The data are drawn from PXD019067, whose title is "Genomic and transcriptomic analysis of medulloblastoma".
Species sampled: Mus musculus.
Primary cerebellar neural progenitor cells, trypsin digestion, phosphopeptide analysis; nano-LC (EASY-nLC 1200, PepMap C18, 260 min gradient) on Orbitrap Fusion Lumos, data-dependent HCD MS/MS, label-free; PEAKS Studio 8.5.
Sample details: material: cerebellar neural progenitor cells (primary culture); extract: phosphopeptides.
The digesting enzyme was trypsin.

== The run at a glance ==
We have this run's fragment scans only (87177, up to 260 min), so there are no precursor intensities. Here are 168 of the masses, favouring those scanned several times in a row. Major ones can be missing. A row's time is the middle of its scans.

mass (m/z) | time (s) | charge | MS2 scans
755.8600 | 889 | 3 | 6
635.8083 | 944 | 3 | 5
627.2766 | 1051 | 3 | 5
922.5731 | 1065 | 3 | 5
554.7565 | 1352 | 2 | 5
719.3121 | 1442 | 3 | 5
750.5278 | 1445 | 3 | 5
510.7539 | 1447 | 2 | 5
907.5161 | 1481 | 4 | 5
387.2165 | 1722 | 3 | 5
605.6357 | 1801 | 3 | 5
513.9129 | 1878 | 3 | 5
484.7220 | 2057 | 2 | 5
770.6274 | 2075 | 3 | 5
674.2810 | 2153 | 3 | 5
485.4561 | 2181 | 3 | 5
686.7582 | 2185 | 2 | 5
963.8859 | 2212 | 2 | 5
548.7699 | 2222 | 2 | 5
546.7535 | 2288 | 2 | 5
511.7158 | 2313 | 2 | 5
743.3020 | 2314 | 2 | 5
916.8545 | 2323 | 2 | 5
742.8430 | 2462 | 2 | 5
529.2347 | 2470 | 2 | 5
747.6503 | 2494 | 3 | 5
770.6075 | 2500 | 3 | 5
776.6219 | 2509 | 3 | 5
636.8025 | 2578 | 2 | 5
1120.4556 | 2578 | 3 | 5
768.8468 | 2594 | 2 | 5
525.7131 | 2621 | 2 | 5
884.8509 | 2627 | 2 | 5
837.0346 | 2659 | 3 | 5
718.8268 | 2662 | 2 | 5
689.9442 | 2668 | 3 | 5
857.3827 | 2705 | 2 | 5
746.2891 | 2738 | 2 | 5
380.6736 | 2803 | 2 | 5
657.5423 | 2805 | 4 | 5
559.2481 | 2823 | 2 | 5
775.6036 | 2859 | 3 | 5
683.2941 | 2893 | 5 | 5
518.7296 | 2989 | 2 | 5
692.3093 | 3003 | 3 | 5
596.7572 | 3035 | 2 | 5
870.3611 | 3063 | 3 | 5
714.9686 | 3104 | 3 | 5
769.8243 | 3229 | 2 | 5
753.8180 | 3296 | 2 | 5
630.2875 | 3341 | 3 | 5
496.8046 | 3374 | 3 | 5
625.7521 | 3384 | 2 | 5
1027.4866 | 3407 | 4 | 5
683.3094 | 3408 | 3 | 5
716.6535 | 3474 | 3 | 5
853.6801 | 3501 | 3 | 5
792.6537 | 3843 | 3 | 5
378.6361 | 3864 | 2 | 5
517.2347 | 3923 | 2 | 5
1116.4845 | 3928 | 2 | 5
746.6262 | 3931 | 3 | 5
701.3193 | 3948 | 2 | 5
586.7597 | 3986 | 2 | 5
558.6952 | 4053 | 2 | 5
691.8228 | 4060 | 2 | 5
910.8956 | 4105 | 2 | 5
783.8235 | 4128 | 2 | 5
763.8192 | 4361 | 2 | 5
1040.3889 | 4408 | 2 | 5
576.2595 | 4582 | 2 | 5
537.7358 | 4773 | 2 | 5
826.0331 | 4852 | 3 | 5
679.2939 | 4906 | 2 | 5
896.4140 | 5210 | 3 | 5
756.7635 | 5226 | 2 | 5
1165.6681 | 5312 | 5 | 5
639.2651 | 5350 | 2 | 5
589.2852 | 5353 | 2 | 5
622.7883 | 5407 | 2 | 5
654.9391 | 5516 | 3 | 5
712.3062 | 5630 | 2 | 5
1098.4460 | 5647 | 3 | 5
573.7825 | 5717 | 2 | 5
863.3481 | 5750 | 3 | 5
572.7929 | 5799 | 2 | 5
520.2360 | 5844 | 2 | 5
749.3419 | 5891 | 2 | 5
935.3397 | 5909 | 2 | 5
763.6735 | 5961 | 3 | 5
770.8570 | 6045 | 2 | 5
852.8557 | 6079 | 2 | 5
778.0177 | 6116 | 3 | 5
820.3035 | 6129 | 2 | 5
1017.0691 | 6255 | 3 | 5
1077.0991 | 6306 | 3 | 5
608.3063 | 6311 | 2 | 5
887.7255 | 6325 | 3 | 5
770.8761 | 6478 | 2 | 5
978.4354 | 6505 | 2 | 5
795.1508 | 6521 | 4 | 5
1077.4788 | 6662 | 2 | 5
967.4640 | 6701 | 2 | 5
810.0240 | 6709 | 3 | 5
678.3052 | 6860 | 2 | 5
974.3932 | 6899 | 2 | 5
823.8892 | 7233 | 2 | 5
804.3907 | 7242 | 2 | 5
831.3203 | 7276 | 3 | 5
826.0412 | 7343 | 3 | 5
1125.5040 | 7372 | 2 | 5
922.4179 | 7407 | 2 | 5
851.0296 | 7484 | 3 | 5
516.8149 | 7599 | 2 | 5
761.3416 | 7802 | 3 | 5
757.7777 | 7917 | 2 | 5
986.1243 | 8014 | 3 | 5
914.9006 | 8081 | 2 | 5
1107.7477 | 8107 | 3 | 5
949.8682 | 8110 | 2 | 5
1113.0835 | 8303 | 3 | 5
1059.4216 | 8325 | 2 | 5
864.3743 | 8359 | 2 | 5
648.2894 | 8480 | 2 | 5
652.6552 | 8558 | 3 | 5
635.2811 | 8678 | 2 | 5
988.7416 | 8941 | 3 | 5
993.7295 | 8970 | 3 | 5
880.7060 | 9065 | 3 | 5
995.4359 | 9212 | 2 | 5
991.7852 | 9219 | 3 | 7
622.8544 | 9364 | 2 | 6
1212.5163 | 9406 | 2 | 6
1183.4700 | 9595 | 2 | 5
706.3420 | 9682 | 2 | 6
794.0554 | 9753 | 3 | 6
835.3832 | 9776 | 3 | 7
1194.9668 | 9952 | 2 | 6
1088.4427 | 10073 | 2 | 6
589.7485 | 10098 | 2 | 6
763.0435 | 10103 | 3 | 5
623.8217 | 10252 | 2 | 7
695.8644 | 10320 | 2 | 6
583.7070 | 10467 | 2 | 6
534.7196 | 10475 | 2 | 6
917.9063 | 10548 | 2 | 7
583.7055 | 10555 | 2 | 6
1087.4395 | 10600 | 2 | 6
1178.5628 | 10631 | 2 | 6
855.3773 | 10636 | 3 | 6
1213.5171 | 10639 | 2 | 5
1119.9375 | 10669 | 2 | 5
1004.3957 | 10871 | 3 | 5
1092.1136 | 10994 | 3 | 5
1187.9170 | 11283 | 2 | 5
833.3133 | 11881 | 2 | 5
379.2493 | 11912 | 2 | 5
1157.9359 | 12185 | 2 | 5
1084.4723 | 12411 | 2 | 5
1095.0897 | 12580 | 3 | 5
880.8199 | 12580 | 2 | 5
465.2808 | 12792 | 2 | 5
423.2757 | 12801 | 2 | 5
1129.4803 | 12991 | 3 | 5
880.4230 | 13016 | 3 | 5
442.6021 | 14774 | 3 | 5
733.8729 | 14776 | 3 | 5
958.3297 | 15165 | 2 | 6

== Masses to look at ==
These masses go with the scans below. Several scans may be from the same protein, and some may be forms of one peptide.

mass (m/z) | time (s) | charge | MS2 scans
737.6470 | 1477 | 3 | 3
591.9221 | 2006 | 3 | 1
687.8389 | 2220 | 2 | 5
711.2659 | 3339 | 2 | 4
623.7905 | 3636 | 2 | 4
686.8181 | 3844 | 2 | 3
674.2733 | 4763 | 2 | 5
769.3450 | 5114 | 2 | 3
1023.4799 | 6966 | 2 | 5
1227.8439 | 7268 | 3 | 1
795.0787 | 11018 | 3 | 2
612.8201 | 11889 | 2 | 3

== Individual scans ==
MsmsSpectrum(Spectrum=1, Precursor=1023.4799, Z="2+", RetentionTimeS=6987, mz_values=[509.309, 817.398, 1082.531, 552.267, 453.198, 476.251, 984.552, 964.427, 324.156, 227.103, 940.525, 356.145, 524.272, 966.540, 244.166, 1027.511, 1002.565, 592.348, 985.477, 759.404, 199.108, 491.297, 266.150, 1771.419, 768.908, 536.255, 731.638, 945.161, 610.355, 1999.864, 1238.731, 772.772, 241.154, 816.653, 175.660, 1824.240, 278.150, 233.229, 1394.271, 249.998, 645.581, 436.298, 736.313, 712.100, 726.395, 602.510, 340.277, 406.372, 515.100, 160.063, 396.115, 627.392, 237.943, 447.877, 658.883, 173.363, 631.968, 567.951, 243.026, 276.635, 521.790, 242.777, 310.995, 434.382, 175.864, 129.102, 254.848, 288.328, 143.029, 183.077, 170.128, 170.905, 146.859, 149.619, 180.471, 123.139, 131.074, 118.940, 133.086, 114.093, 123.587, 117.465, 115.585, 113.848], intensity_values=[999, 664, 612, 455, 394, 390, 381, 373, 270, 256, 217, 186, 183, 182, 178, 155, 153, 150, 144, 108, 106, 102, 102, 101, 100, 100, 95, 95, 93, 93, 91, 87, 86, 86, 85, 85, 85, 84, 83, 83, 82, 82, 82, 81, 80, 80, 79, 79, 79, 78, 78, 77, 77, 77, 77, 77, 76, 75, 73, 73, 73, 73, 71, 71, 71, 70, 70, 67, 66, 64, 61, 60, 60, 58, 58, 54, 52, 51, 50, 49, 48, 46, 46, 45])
Plausible peptides:
* EGPEPPEEVPPPTT(ph)PPAPK - 55%
* EGPEPPEEVPPPT(ph)TPPAPK - 35%
The fragments leave the site open.
Source protein: Protein PRRC2A (Prrc2a, Q7TSC1)
Annotation under the best match: 129.102 y1-18, 244.166 y2, 266.150 int PPA, 324.156 int PEP, 356.145 int PEE, 453.198 int EPPE, 509.309 y5, 552.267 int PPEEV, 592.348 y6-98, 736.313 b7, 817.398 y15^2+, 964.427 b9, 984.552 y10-98, 985.477 y9, 1082.531 y10

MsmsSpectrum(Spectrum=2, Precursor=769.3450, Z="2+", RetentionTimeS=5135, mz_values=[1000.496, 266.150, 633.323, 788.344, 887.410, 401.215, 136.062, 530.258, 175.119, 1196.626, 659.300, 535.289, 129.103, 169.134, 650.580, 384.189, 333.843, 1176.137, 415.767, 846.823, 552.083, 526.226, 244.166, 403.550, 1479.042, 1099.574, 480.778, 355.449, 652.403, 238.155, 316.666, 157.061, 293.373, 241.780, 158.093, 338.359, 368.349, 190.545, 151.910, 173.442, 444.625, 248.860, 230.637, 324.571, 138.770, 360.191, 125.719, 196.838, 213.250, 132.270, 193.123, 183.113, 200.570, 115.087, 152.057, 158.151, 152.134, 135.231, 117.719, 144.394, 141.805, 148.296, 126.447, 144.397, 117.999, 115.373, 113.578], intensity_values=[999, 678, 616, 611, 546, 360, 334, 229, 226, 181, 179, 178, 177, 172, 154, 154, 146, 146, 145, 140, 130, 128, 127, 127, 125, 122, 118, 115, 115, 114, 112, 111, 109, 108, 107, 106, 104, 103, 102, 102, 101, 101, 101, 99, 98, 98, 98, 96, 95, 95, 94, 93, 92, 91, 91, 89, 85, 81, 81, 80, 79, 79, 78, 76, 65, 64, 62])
Plausible peptides:
* SSS(ph)PVLVEEEPER - 90%
* SS(ph)SPVLVEEEPER - 5%
The fragments leave the site open.
Source protein: Phosphatase and actin regulator 4 (Phactr4, Q501J7)
Annotation under the best match: 157.061 b2-18, 158.093 y1-17, 175.119 y1, 384.189 y3-17, 401.215 y3, 530.258 y4, 633.323 y11-98^2+, 659.300 y5, 788.344 y6, 887.410 y7, 1000.496 y8, 1099.574 y9, 1196.626 y10

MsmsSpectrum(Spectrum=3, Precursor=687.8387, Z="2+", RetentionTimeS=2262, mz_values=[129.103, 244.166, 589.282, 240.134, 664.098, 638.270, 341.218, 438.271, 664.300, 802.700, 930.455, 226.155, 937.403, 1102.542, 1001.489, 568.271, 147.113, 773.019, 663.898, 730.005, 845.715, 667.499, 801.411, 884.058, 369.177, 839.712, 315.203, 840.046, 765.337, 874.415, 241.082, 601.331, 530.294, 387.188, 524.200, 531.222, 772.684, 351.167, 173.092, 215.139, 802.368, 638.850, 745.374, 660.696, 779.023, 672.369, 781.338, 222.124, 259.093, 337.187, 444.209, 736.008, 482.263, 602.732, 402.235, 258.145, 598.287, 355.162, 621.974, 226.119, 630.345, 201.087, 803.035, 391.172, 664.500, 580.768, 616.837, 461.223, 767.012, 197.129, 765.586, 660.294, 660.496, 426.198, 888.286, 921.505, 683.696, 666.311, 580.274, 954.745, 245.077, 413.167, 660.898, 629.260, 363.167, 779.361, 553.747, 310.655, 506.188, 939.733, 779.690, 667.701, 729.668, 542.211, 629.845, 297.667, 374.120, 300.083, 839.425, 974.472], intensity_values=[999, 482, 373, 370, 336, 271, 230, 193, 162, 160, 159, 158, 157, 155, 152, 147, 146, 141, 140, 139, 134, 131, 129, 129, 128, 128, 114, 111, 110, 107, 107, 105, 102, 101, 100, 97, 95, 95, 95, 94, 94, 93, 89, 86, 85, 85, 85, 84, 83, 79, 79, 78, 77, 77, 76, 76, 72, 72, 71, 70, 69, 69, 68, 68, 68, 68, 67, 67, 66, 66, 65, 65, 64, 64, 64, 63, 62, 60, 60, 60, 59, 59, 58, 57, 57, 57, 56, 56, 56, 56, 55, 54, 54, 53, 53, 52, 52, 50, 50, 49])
Plausible peptides:
* KGTS(ph)PGSELPPPK - 60%
* KGT(ph)SPGSELPPPK - 30%
* GDVTAEEAAGASPAK with an M+1 precursor - 5%
Source protein: Protein PRRC2A (Prrc2a, Q7TSC1)
Annotation under the best match: 129.103 y1-18, 147.113 y1, 226.155 y2-18, 244.166 y2, 341.218 y3, 438.271 y4, 638.850 p-98^2+, 839.425 b9-98, 921.505 y9, 937.403 b9

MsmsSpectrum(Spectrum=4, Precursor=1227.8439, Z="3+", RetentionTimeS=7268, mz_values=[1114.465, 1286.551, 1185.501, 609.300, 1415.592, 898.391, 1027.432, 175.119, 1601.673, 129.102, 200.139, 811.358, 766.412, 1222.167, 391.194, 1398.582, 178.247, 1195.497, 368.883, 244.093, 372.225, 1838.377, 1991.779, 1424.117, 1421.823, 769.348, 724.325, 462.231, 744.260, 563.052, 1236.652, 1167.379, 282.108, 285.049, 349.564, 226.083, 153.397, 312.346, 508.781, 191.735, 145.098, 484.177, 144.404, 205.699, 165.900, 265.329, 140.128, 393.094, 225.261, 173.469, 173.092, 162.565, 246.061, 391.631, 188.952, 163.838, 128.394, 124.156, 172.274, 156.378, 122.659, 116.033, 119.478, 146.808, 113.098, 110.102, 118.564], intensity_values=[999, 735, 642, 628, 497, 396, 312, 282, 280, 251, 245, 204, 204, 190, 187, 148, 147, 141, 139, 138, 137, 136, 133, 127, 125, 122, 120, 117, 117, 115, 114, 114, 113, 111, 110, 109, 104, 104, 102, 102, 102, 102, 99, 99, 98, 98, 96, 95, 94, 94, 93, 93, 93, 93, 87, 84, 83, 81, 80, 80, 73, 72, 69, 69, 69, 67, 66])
Plausible peptides:
* TAAKS(ph)PDLSNQNSDQANEEWETASESSDFASER - 90%
* TAAKSPDLS(ph)NQNSDQANEEWETASESSDFASER - 5%
The fragments leave the site open.
Source protein: Protein PRRC2A (Prrc2a, Q7TSC1)
Annotation under the best match: 145.098 a2, 173.092 b2, 175.119 y1, 200.139 int AK, 244.093 int DQ, 372.225 b4, 391.194 y3, 462.231 y4, 609.300 y5, 724.325 y6, 766.412 b8-98, 811.358 y7, 898.391 y8, 1027.432 y9, 1114.465 y10, 1185.501 y11, 1222.167 p-17^3+, 1286.551 y12, 1415.592 y13, 1601.673 y14

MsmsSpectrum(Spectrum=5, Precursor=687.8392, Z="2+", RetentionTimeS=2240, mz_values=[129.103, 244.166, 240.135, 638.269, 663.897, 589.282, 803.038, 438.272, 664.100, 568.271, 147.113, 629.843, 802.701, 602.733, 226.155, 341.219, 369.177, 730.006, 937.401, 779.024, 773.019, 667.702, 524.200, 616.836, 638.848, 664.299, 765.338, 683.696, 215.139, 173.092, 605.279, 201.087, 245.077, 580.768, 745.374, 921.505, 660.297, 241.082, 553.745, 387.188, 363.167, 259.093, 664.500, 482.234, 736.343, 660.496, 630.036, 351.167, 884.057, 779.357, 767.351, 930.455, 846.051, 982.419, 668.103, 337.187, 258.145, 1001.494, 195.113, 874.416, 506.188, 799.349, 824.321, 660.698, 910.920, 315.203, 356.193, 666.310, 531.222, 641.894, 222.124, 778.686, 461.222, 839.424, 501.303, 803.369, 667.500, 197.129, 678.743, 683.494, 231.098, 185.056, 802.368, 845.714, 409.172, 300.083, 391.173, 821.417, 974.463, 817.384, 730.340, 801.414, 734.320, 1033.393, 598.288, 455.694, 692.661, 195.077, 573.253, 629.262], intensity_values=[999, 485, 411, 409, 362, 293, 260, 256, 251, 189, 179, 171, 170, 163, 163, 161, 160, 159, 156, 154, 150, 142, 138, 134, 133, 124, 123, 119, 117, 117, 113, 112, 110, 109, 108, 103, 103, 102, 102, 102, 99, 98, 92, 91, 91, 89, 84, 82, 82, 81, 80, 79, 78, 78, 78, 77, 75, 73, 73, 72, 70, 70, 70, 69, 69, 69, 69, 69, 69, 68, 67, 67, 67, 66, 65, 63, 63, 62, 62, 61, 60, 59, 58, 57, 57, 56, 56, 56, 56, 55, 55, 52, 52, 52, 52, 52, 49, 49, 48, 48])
Plausible peptides:
* KGTS(ph)PGSELPPPK - 60%
* KGT(ph)SPGSELPPPK - 30%
The fragments leave the site open.
Source protein: Protein PRRC2A (Prrc2a, Q7TSC1)
Annotation under the best match: 129.103 y1-18, 147.113 y1, 226.155 y2-18, 244.166 y2, 341.219 y3, 356.193 b4-98, 438.272 y4, 638.848 p-98^2+, 824.321 b8, 839.424 b9-98, 921.505 y9, 937.401 b9

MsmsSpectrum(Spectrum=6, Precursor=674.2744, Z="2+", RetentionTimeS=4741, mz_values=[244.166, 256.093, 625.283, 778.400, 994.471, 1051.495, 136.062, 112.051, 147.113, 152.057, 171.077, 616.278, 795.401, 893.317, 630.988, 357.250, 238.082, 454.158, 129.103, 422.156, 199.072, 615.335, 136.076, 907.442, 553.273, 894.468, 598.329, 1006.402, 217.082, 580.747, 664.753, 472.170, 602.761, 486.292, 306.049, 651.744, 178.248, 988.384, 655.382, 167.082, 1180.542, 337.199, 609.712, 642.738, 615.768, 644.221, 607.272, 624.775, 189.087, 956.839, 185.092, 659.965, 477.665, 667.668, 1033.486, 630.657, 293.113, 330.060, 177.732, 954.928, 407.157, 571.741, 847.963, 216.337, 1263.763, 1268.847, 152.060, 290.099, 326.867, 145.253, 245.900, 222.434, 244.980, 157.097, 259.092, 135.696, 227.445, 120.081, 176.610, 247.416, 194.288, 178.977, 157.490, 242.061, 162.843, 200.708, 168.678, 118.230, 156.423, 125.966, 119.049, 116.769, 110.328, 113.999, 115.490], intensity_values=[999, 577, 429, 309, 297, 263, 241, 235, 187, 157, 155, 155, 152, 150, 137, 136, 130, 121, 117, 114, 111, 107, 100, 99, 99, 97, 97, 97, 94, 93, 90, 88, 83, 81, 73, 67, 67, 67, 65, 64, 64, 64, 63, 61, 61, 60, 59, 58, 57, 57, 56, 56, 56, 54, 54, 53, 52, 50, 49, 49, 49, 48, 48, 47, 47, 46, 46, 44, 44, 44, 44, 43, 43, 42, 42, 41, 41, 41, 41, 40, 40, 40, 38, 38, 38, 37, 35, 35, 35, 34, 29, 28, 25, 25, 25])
Plausible peptides:
* S(ph)EGSEYEEIPK - 85%
* S(ph)EGSEYEELPK - 15%
The I/L forms fit the peaks equally well.
Source protein: Protein PRRC2A (Prrc2a, Q7TSC1)
Annotation under the best match: 129.103 y1-18, 136.076 imm Y, 147.113 y1, 189.087 int SE-28, 199.072 b2-98, 217.082 int SE, 244.166 y2, 256.093 b3-98, 259.092 int EE, 293.113 int EY, 357.250 y3, 422.156 int EYE, 472.170 b5-98, 486.292 y4, 615.335 y5, 625.283 p-98^2+, 778.400 y6, 893.317 b8-98, 907.442 y7, 994.471 y8, 1006.402 b9-98, 1033.486 y9-18, 1051.495 y9, 1180.542 y10

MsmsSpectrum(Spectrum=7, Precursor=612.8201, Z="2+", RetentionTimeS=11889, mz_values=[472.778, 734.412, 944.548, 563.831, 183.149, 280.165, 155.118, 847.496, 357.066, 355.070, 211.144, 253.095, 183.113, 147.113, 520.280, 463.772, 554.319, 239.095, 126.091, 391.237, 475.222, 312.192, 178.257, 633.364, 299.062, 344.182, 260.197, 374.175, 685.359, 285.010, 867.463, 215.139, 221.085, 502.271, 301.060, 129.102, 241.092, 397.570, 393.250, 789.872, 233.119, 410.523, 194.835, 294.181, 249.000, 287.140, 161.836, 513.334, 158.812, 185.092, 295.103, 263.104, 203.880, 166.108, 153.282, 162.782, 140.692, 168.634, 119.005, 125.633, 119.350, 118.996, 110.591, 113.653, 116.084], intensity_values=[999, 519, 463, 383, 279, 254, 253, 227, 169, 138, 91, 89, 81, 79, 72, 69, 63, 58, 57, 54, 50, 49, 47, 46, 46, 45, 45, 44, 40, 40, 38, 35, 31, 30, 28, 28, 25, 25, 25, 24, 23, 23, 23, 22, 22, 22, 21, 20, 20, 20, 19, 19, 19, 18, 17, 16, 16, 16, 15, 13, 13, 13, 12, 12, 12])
Plausible peptides:
* S(ph)LPITIEMLK - 99%
Source protein: Phosphatase and actin regulator 4 (Phactr4, Q501J7)
Annotation: 129.102 y1-18, 147.113 y1, 183.113 b2-98, 183.149 int LP-28, 211.144 int LP, 215.139 int IT, 253.095 a2, 260.197 y2, 280.165 b3-98, 294.181 int PIT-18, 312.192 int PIT, 344.182 int TIE, 374.175 int IEM, 391.237 y3, 393.250 b4-98, 463.772 y8-18^2+, 472.778 y8^2+, 475.222 int TIEM, 502.271 y4-18, 520.280 y4, 554.319 int PITIE, 563.831 p-98^2+, 633.364 y5, 685.359 int PITIEM, 734.412 y6, 847.496 y7, 867.463 b8-98, 944.548 y8

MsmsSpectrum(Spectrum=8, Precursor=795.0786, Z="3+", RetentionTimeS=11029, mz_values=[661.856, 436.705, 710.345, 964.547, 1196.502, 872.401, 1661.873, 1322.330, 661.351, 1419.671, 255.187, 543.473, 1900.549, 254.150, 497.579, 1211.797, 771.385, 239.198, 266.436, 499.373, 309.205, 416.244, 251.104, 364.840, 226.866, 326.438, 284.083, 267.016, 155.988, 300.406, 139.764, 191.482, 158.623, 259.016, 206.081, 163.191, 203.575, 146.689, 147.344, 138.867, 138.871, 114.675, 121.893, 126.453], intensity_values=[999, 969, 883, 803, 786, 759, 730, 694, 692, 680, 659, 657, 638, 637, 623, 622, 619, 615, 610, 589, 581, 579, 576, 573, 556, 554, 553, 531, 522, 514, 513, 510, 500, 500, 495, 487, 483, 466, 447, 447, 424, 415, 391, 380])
Plausible peptides:
* EGVLGQVPLAPPQPGAPPS(ph)PAPAR - 60%
Source protein: Protein PRRC2A (Prrc2a, Q7TSC1), if the peptide is right
Annotation: 436.705 y8^2+, 661.351 y14-98^2+, 661.856 y14-98^2+ isotope, 710.345 y14^2+, 872.401 y8, 964.547 b10, 1419.671 y14

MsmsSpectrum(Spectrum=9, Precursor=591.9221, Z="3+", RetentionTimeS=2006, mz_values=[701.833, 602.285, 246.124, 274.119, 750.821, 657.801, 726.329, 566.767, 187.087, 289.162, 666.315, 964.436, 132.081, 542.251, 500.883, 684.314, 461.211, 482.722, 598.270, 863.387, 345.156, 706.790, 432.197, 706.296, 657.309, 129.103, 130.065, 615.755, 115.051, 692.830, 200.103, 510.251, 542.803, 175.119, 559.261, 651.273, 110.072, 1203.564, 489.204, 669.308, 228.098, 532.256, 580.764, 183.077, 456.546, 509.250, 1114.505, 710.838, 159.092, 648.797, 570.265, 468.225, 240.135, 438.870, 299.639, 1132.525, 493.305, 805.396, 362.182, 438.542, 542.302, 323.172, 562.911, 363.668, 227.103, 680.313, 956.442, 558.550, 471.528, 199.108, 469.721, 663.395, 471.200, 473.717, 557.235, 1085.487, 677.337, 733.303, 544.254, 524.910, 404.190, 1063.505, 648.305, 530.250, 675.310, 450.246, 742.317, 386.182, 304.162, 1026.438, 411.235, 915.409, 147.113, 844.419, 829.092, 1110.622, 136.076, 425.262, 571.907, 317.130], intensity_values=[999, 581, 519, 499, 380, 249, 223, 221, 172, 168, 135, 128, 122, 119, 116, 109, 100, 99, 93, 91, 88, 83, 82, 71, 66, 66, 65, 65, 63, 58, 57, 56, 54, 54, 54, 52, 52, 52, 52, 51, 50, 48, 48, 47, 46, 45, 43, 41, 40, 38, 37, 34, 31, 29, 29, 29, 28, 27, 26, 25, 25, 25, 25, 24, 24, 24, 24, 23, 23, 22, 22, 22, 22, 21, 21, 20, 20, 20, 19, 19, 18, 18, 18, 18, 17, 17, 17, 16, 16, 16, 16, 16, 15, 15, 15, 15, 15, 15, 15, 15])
Plausible peptides:
* SWAQAS(ph)VTHGAHGDGGR - 99%
Source protein: Protein PRRC2A (Prrc2a, Q7TSC1)
Annotation: 110.072 imm H, 115.051 int GG, 159.092 imm W, 175.119 y1, 200.103 int AQ, 246.124 a2, 274.119 b2, 289.162 y3, 299.639 y6^2+, 345.156 b3, 363.668 y8^2+, 386.182 y4-18, 404.190 y4, 432.197 y9^2+, 461.211 y5, 473.717 y10-18^2+, 482.722 y10^2+, 500.883 y15^3+, 532.256 y11^2+, 544.254 b5, 559.261 p-98^3+, 562.911 y16^3+, 566.767 y12-98^2+, 598.270 y6, 602.285 y13-98^2+, 615.755 y12^2+, 651.273 y13^2+, 666.315 y14-98^2+, 669.308 y7, 701.833 y15-98^2+, 706.296 y14-18^2+, 706.790 y14-17^2+, 726.329 y8, 750.821 y15^2+, 863.387 y9, 964.436 y10, 1063.505 y11, 1132.525 y12-98, 1203.564 y13-98

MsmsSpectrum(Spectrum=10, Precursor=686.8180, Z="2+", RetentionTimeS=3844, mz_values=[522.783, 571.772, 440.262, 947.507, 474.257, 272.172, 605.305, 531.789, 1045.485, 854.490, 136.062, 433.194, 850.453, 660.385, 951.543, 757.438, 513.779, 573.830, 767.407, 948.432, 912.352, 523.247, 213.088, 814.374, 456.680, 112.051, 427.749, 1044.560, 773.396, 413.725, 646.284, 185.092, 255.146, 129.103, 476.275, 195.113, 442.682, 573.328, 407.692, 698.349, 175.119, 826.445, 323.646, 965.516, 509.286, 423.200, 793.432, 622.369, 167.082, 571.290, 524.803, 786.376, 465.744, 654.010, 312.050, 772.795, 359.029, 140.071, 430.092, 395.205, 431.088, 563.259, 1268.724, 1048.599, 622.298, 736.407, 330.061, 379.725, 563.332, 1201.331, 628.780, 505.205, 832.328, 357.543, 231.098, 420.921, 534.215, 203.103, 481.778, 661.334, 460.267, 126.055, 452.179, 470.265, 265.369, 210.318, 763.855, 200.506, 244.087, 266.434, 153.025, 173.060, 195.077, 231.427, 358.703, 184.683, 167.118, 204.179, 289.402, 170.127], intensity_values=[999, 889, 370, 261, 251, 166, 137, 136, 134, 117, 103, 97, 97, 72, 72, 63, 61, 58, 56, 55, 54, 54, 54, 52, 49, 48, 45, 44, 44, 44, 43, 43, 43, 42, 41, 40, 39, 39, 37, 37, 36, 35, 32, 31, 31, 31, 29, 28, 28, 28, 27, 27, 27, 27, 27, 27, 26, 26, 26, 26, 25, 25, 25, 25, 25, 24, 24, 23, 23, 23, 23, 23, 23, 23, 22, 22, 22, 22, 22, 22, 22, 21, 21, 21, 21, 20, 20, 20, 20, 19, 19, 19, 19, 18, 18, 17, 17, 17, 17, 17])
Plausible peptides:
* ETPPGGNLS(ph)PAPR - 99%
Source protein: Protein PRRC2A (Prrc2a, Q7TSC1)
Annotation: 167.118 int PP-28, 175.119 y1, 195.113 int PP, 203.103 a2, 213.088 b2-18, 231.098 b2, 255.146 y2-17, 272.172 y2, 423.200 int PPGGN, 440.262 y4, 474.257 y10-98^2+, 509.286 y5-98, 522.783 y11-98^2+, 523.247 y10^2+, 563.259 y11-17^2+, 571.772 y11^2+, 622.298 y12^2+, 622.369 y6-98, 736.407 y7-98, 793.432 y8-98, 850.453 y9-98, 947.507 y10-98, 948.432 y9, 1044.560 y11-98, 1045.485 y10

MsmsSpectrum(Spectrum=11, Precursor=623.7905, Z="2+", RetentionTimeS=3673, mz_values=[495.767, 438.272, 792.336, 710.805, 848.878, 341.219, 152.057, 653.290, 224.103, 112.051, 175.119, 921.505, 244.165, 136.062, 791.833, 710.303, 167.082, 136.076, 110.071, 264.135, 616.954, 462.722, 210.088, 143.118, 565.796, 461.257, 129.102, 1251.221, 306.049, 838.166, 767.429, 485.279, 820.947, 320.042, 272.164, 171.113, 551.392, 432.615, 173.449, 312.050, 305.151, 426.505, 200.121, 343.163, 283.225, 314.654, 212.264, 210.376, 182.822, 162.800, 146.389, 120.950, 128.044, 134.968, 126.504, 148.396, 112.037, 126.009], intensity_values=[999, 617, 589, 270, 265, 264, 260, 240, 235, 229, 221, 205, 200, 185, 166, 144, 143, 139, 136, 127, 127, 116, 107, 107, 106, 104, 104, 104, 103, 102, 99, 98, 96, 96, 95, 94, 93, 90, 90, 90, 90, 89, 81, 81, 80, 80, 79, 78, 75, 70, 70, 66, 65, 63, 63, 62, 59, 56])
Plausible peptides:
* GTS(ph)PGSELPPPK - 98%
Source protein: Protein PRRC2A (Prrc2a, Q7TSC1)
Annotation: 129.102 y1-18, 244.165 y2, 341.219 y3, 438.272 y4, 461.257 y9^2+, 495.767 y10-98^2+, 767.429 y7, 921.505 y9

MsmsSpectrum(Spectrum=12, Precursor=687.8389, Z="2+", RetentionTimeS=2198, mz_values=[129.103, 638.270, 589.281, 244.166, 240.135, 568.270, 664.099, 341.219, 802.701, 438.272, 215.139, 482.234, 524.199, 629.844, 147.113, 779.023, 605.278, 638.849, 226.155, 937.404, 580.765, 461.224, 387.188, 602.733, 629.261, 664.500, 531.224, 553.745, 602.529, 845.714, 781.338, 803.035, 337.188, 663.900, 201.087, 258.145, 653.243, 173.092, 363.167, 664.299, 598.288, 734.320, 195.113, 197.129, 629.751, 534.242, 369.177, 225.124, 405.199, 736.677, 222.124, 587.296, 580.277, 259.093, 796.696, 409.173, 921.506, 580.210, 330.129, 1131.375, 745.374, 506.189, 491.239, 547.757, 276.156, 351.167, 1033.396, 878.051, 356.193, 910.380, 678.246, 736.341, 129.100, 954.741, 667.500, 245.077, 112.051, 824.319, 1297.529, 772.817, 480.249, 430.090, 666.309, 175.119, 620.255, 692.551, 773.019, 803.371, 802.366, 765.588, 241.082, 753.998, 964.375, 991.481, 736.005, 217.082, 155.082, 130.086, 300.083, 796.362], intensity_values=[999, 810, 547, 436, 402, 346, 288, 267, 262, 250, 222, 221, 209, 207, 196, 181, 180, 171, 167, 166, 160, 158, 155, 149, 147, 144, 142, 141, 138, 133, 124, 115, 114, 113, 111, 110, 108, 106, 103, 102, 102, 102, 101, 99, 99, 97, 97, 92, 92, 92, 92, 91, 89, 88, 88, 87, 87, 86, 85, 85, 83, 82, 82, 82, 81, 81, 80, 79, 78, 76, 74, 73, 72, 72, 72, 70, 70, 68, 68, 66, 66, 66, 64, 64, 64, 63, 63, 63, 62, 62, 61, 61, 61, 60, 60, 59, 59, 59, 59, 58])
Relative to scan 11, the neutral mass is about 128.10 Da heavier. Recurring here: that scan's y2, y3, y4 and y9.
Plausible peptides:
* KGTS(ph)PGSELPPPK - 60%
* KGT(ph)SPGSELPPPK - 30%
The fragments leave the site open.
Source protein: Protein PRRC2A (Prrc2a, Q7TSC1)
Annotation under the best match: 129.103 y1-18, 130.086 y1-17, 147.113 y1, 226.155 y2-18, 244.166 y2, 341.219 y3, 356.193 b4-98, 438.272 y4, 638.849 p-98^2+, 678.246 b7-17, 824.319 b8, 921.506 y9, 937.404 b9

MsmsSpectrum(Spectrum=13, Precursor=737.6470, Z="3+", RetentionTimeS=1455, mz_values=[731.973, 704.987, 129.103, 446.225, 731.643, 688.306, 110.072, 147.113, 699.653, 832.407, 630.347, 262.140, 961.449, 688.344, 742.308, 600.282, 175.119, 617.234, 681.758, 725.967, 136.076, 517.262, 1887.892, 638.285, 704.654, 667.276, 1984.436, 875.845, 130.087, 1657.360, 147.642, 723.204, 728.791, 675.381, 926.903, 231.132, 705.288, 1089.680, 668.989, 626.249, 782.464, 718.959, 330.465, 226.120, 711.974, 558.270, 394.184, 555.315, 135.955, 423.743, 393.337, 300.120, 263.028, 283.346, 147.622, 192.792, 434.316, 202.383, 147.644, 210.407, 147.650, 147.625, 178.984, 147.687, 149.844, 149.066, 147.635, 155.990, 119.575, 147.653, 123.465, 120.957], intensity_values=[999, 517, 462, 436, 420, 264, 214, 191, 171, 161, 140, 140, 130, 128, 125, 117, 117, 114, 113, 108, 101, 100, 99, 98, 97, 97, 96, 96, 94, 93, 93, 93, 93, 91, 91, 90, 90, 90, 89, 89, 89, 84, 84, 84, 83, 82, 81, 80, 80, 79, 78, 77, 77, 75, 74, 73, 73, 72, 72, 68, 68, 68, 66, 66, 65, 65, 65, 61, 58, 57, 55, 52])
Plausible peptides:
* QRGSET(ph)GSETHESDLAPSDK - 35%
* QRGSETGS(ph)ETHESDLAPSDK - 30%
* QRGS(ph)ETGSETHESDLAPSDK - 15%
The fragments leave the site open.
Source protein: Protein PRRC2A (Prrc2a, Q7TSC1)
Annotation under the best match: 110.072 imm H, 129.103 y1-18, 130.087 y1-17, 147.113 y1, 262.140 y2, 300.120 int PSD, 446.225 y4, 517.262 y5, 558.270 b5, 600.282 y11^2+, 617.234 b11-17^2+, 630.347 y6, 681.758 b12-17^2+, 704.987 p-98^3+, 731.643 p-18^3+, 731.973 p-17^3+, 742.308 b14-98^2+, 832.407 y8, 961.449 y9

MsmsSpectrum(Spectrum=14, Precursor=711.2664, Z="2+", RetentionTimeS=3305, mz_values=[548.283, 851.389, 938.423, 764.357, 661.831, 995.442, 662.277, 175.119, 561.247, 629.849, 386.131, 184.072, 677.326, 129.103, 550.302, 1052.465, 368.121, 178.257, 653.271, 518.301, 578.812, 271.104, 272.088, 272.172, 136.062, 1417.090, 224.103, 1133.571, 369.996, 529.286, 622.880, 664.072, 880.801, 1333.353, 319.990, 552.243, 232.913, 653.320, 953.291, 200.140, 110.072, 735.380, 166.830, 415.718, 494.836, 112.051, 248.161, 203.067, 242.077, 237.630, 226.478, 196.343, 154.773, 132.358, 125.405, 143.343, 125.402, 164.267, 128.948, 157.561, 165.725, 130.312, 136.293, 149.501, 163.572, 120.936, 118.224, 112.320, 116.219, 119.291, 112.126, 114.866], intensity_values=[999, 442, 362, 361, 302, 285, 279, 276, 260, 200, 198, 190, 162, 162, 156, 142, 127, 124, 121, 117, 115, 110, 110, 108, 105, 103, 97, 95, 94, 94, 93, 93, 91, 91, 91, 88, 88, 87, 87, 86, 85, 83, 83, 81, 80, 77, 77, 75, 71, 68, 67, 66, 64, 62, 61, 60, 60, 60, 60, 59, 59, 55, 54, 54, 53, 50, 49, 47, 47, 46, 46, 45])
Plausible peptides:
* SDS(ph)GGSSSEPFER - 98%
Source protein: Protein PRRC2A (Prrc2a, Q7TSC1)
Annotation: 175.119 y1, 203.067 b2, 272.088 b3-98, 386.131 b5-98, 548.283 y4, 561.247 y11-98^2+, 662.277 p-98^2+, 677.326 y5, 764.357 y6, 851.389 y7, 938.423 y8, 953.291 b10-18, 995.442 y9, 1052.465 y10

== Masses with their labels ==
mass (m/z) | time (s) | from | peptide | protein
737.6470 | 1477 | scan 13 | QRGSET(ph)GSETHESDLAPSDK (site uncertain) | Prrc2a
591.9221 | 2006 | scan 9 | SWAQAS(ph)VTHGAHGDGGR | Prrc2a
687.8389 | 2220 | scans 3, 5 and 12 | KGTS(ph)PGSELPPPK (site uncertain) | Prrc2a
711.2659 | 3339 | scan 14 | SDS(ph)GGSSSEPFER | Prrc2a
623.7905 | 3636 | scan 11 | GTS(ph)PGSELPPPK | Prrc2a
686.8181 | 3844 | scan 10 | ETPPGGNLS(ph)PAPR | Prrc2a
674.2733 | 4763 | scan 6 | S(ph)EGSEYEEIPK | Prrc2a
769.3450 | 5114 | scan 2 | SSS(ph)PVLVEEEPER (site uncertain) | Phactr4
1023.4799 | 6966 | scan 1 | EGPEPPEEVPPPTT(ph)PPAPK (site uncertain) | Prrc2a
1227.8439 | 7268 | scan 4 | TAAKS(ph)PDLSNQNSDQANEEWETASESSDFASER (site uncertain) | Prrc2a
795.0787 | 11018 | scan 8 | EGVLGQVPLAPPQPGAPPS(ph)PAPAR (uncertain) | Prrc2a, if the peptide is right
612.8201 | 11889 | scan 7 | S(ph)LPITIEMLK | Phactr4

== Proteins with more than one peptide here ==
- Scans 1, 3, 4, 5, 6, 9, 10, 11, 12, 13 and 14: 9 peptides of Protein PRRC2A (Prrc2a, Q7TSC1). These scans cover residues 141-157, 375-387, 596-614, 759-771, 994-1006, 1087-1097, 1101-1120 and 1298-1330 of its 2158 residues. Scan 8 may belong here too.
- Scans 2 and 7: 2 peptides of Phosphatase and actin regulator 4 (Phactr4, Q501J7). These scans cover residues 116-128 and 457-466 of its 694 residues.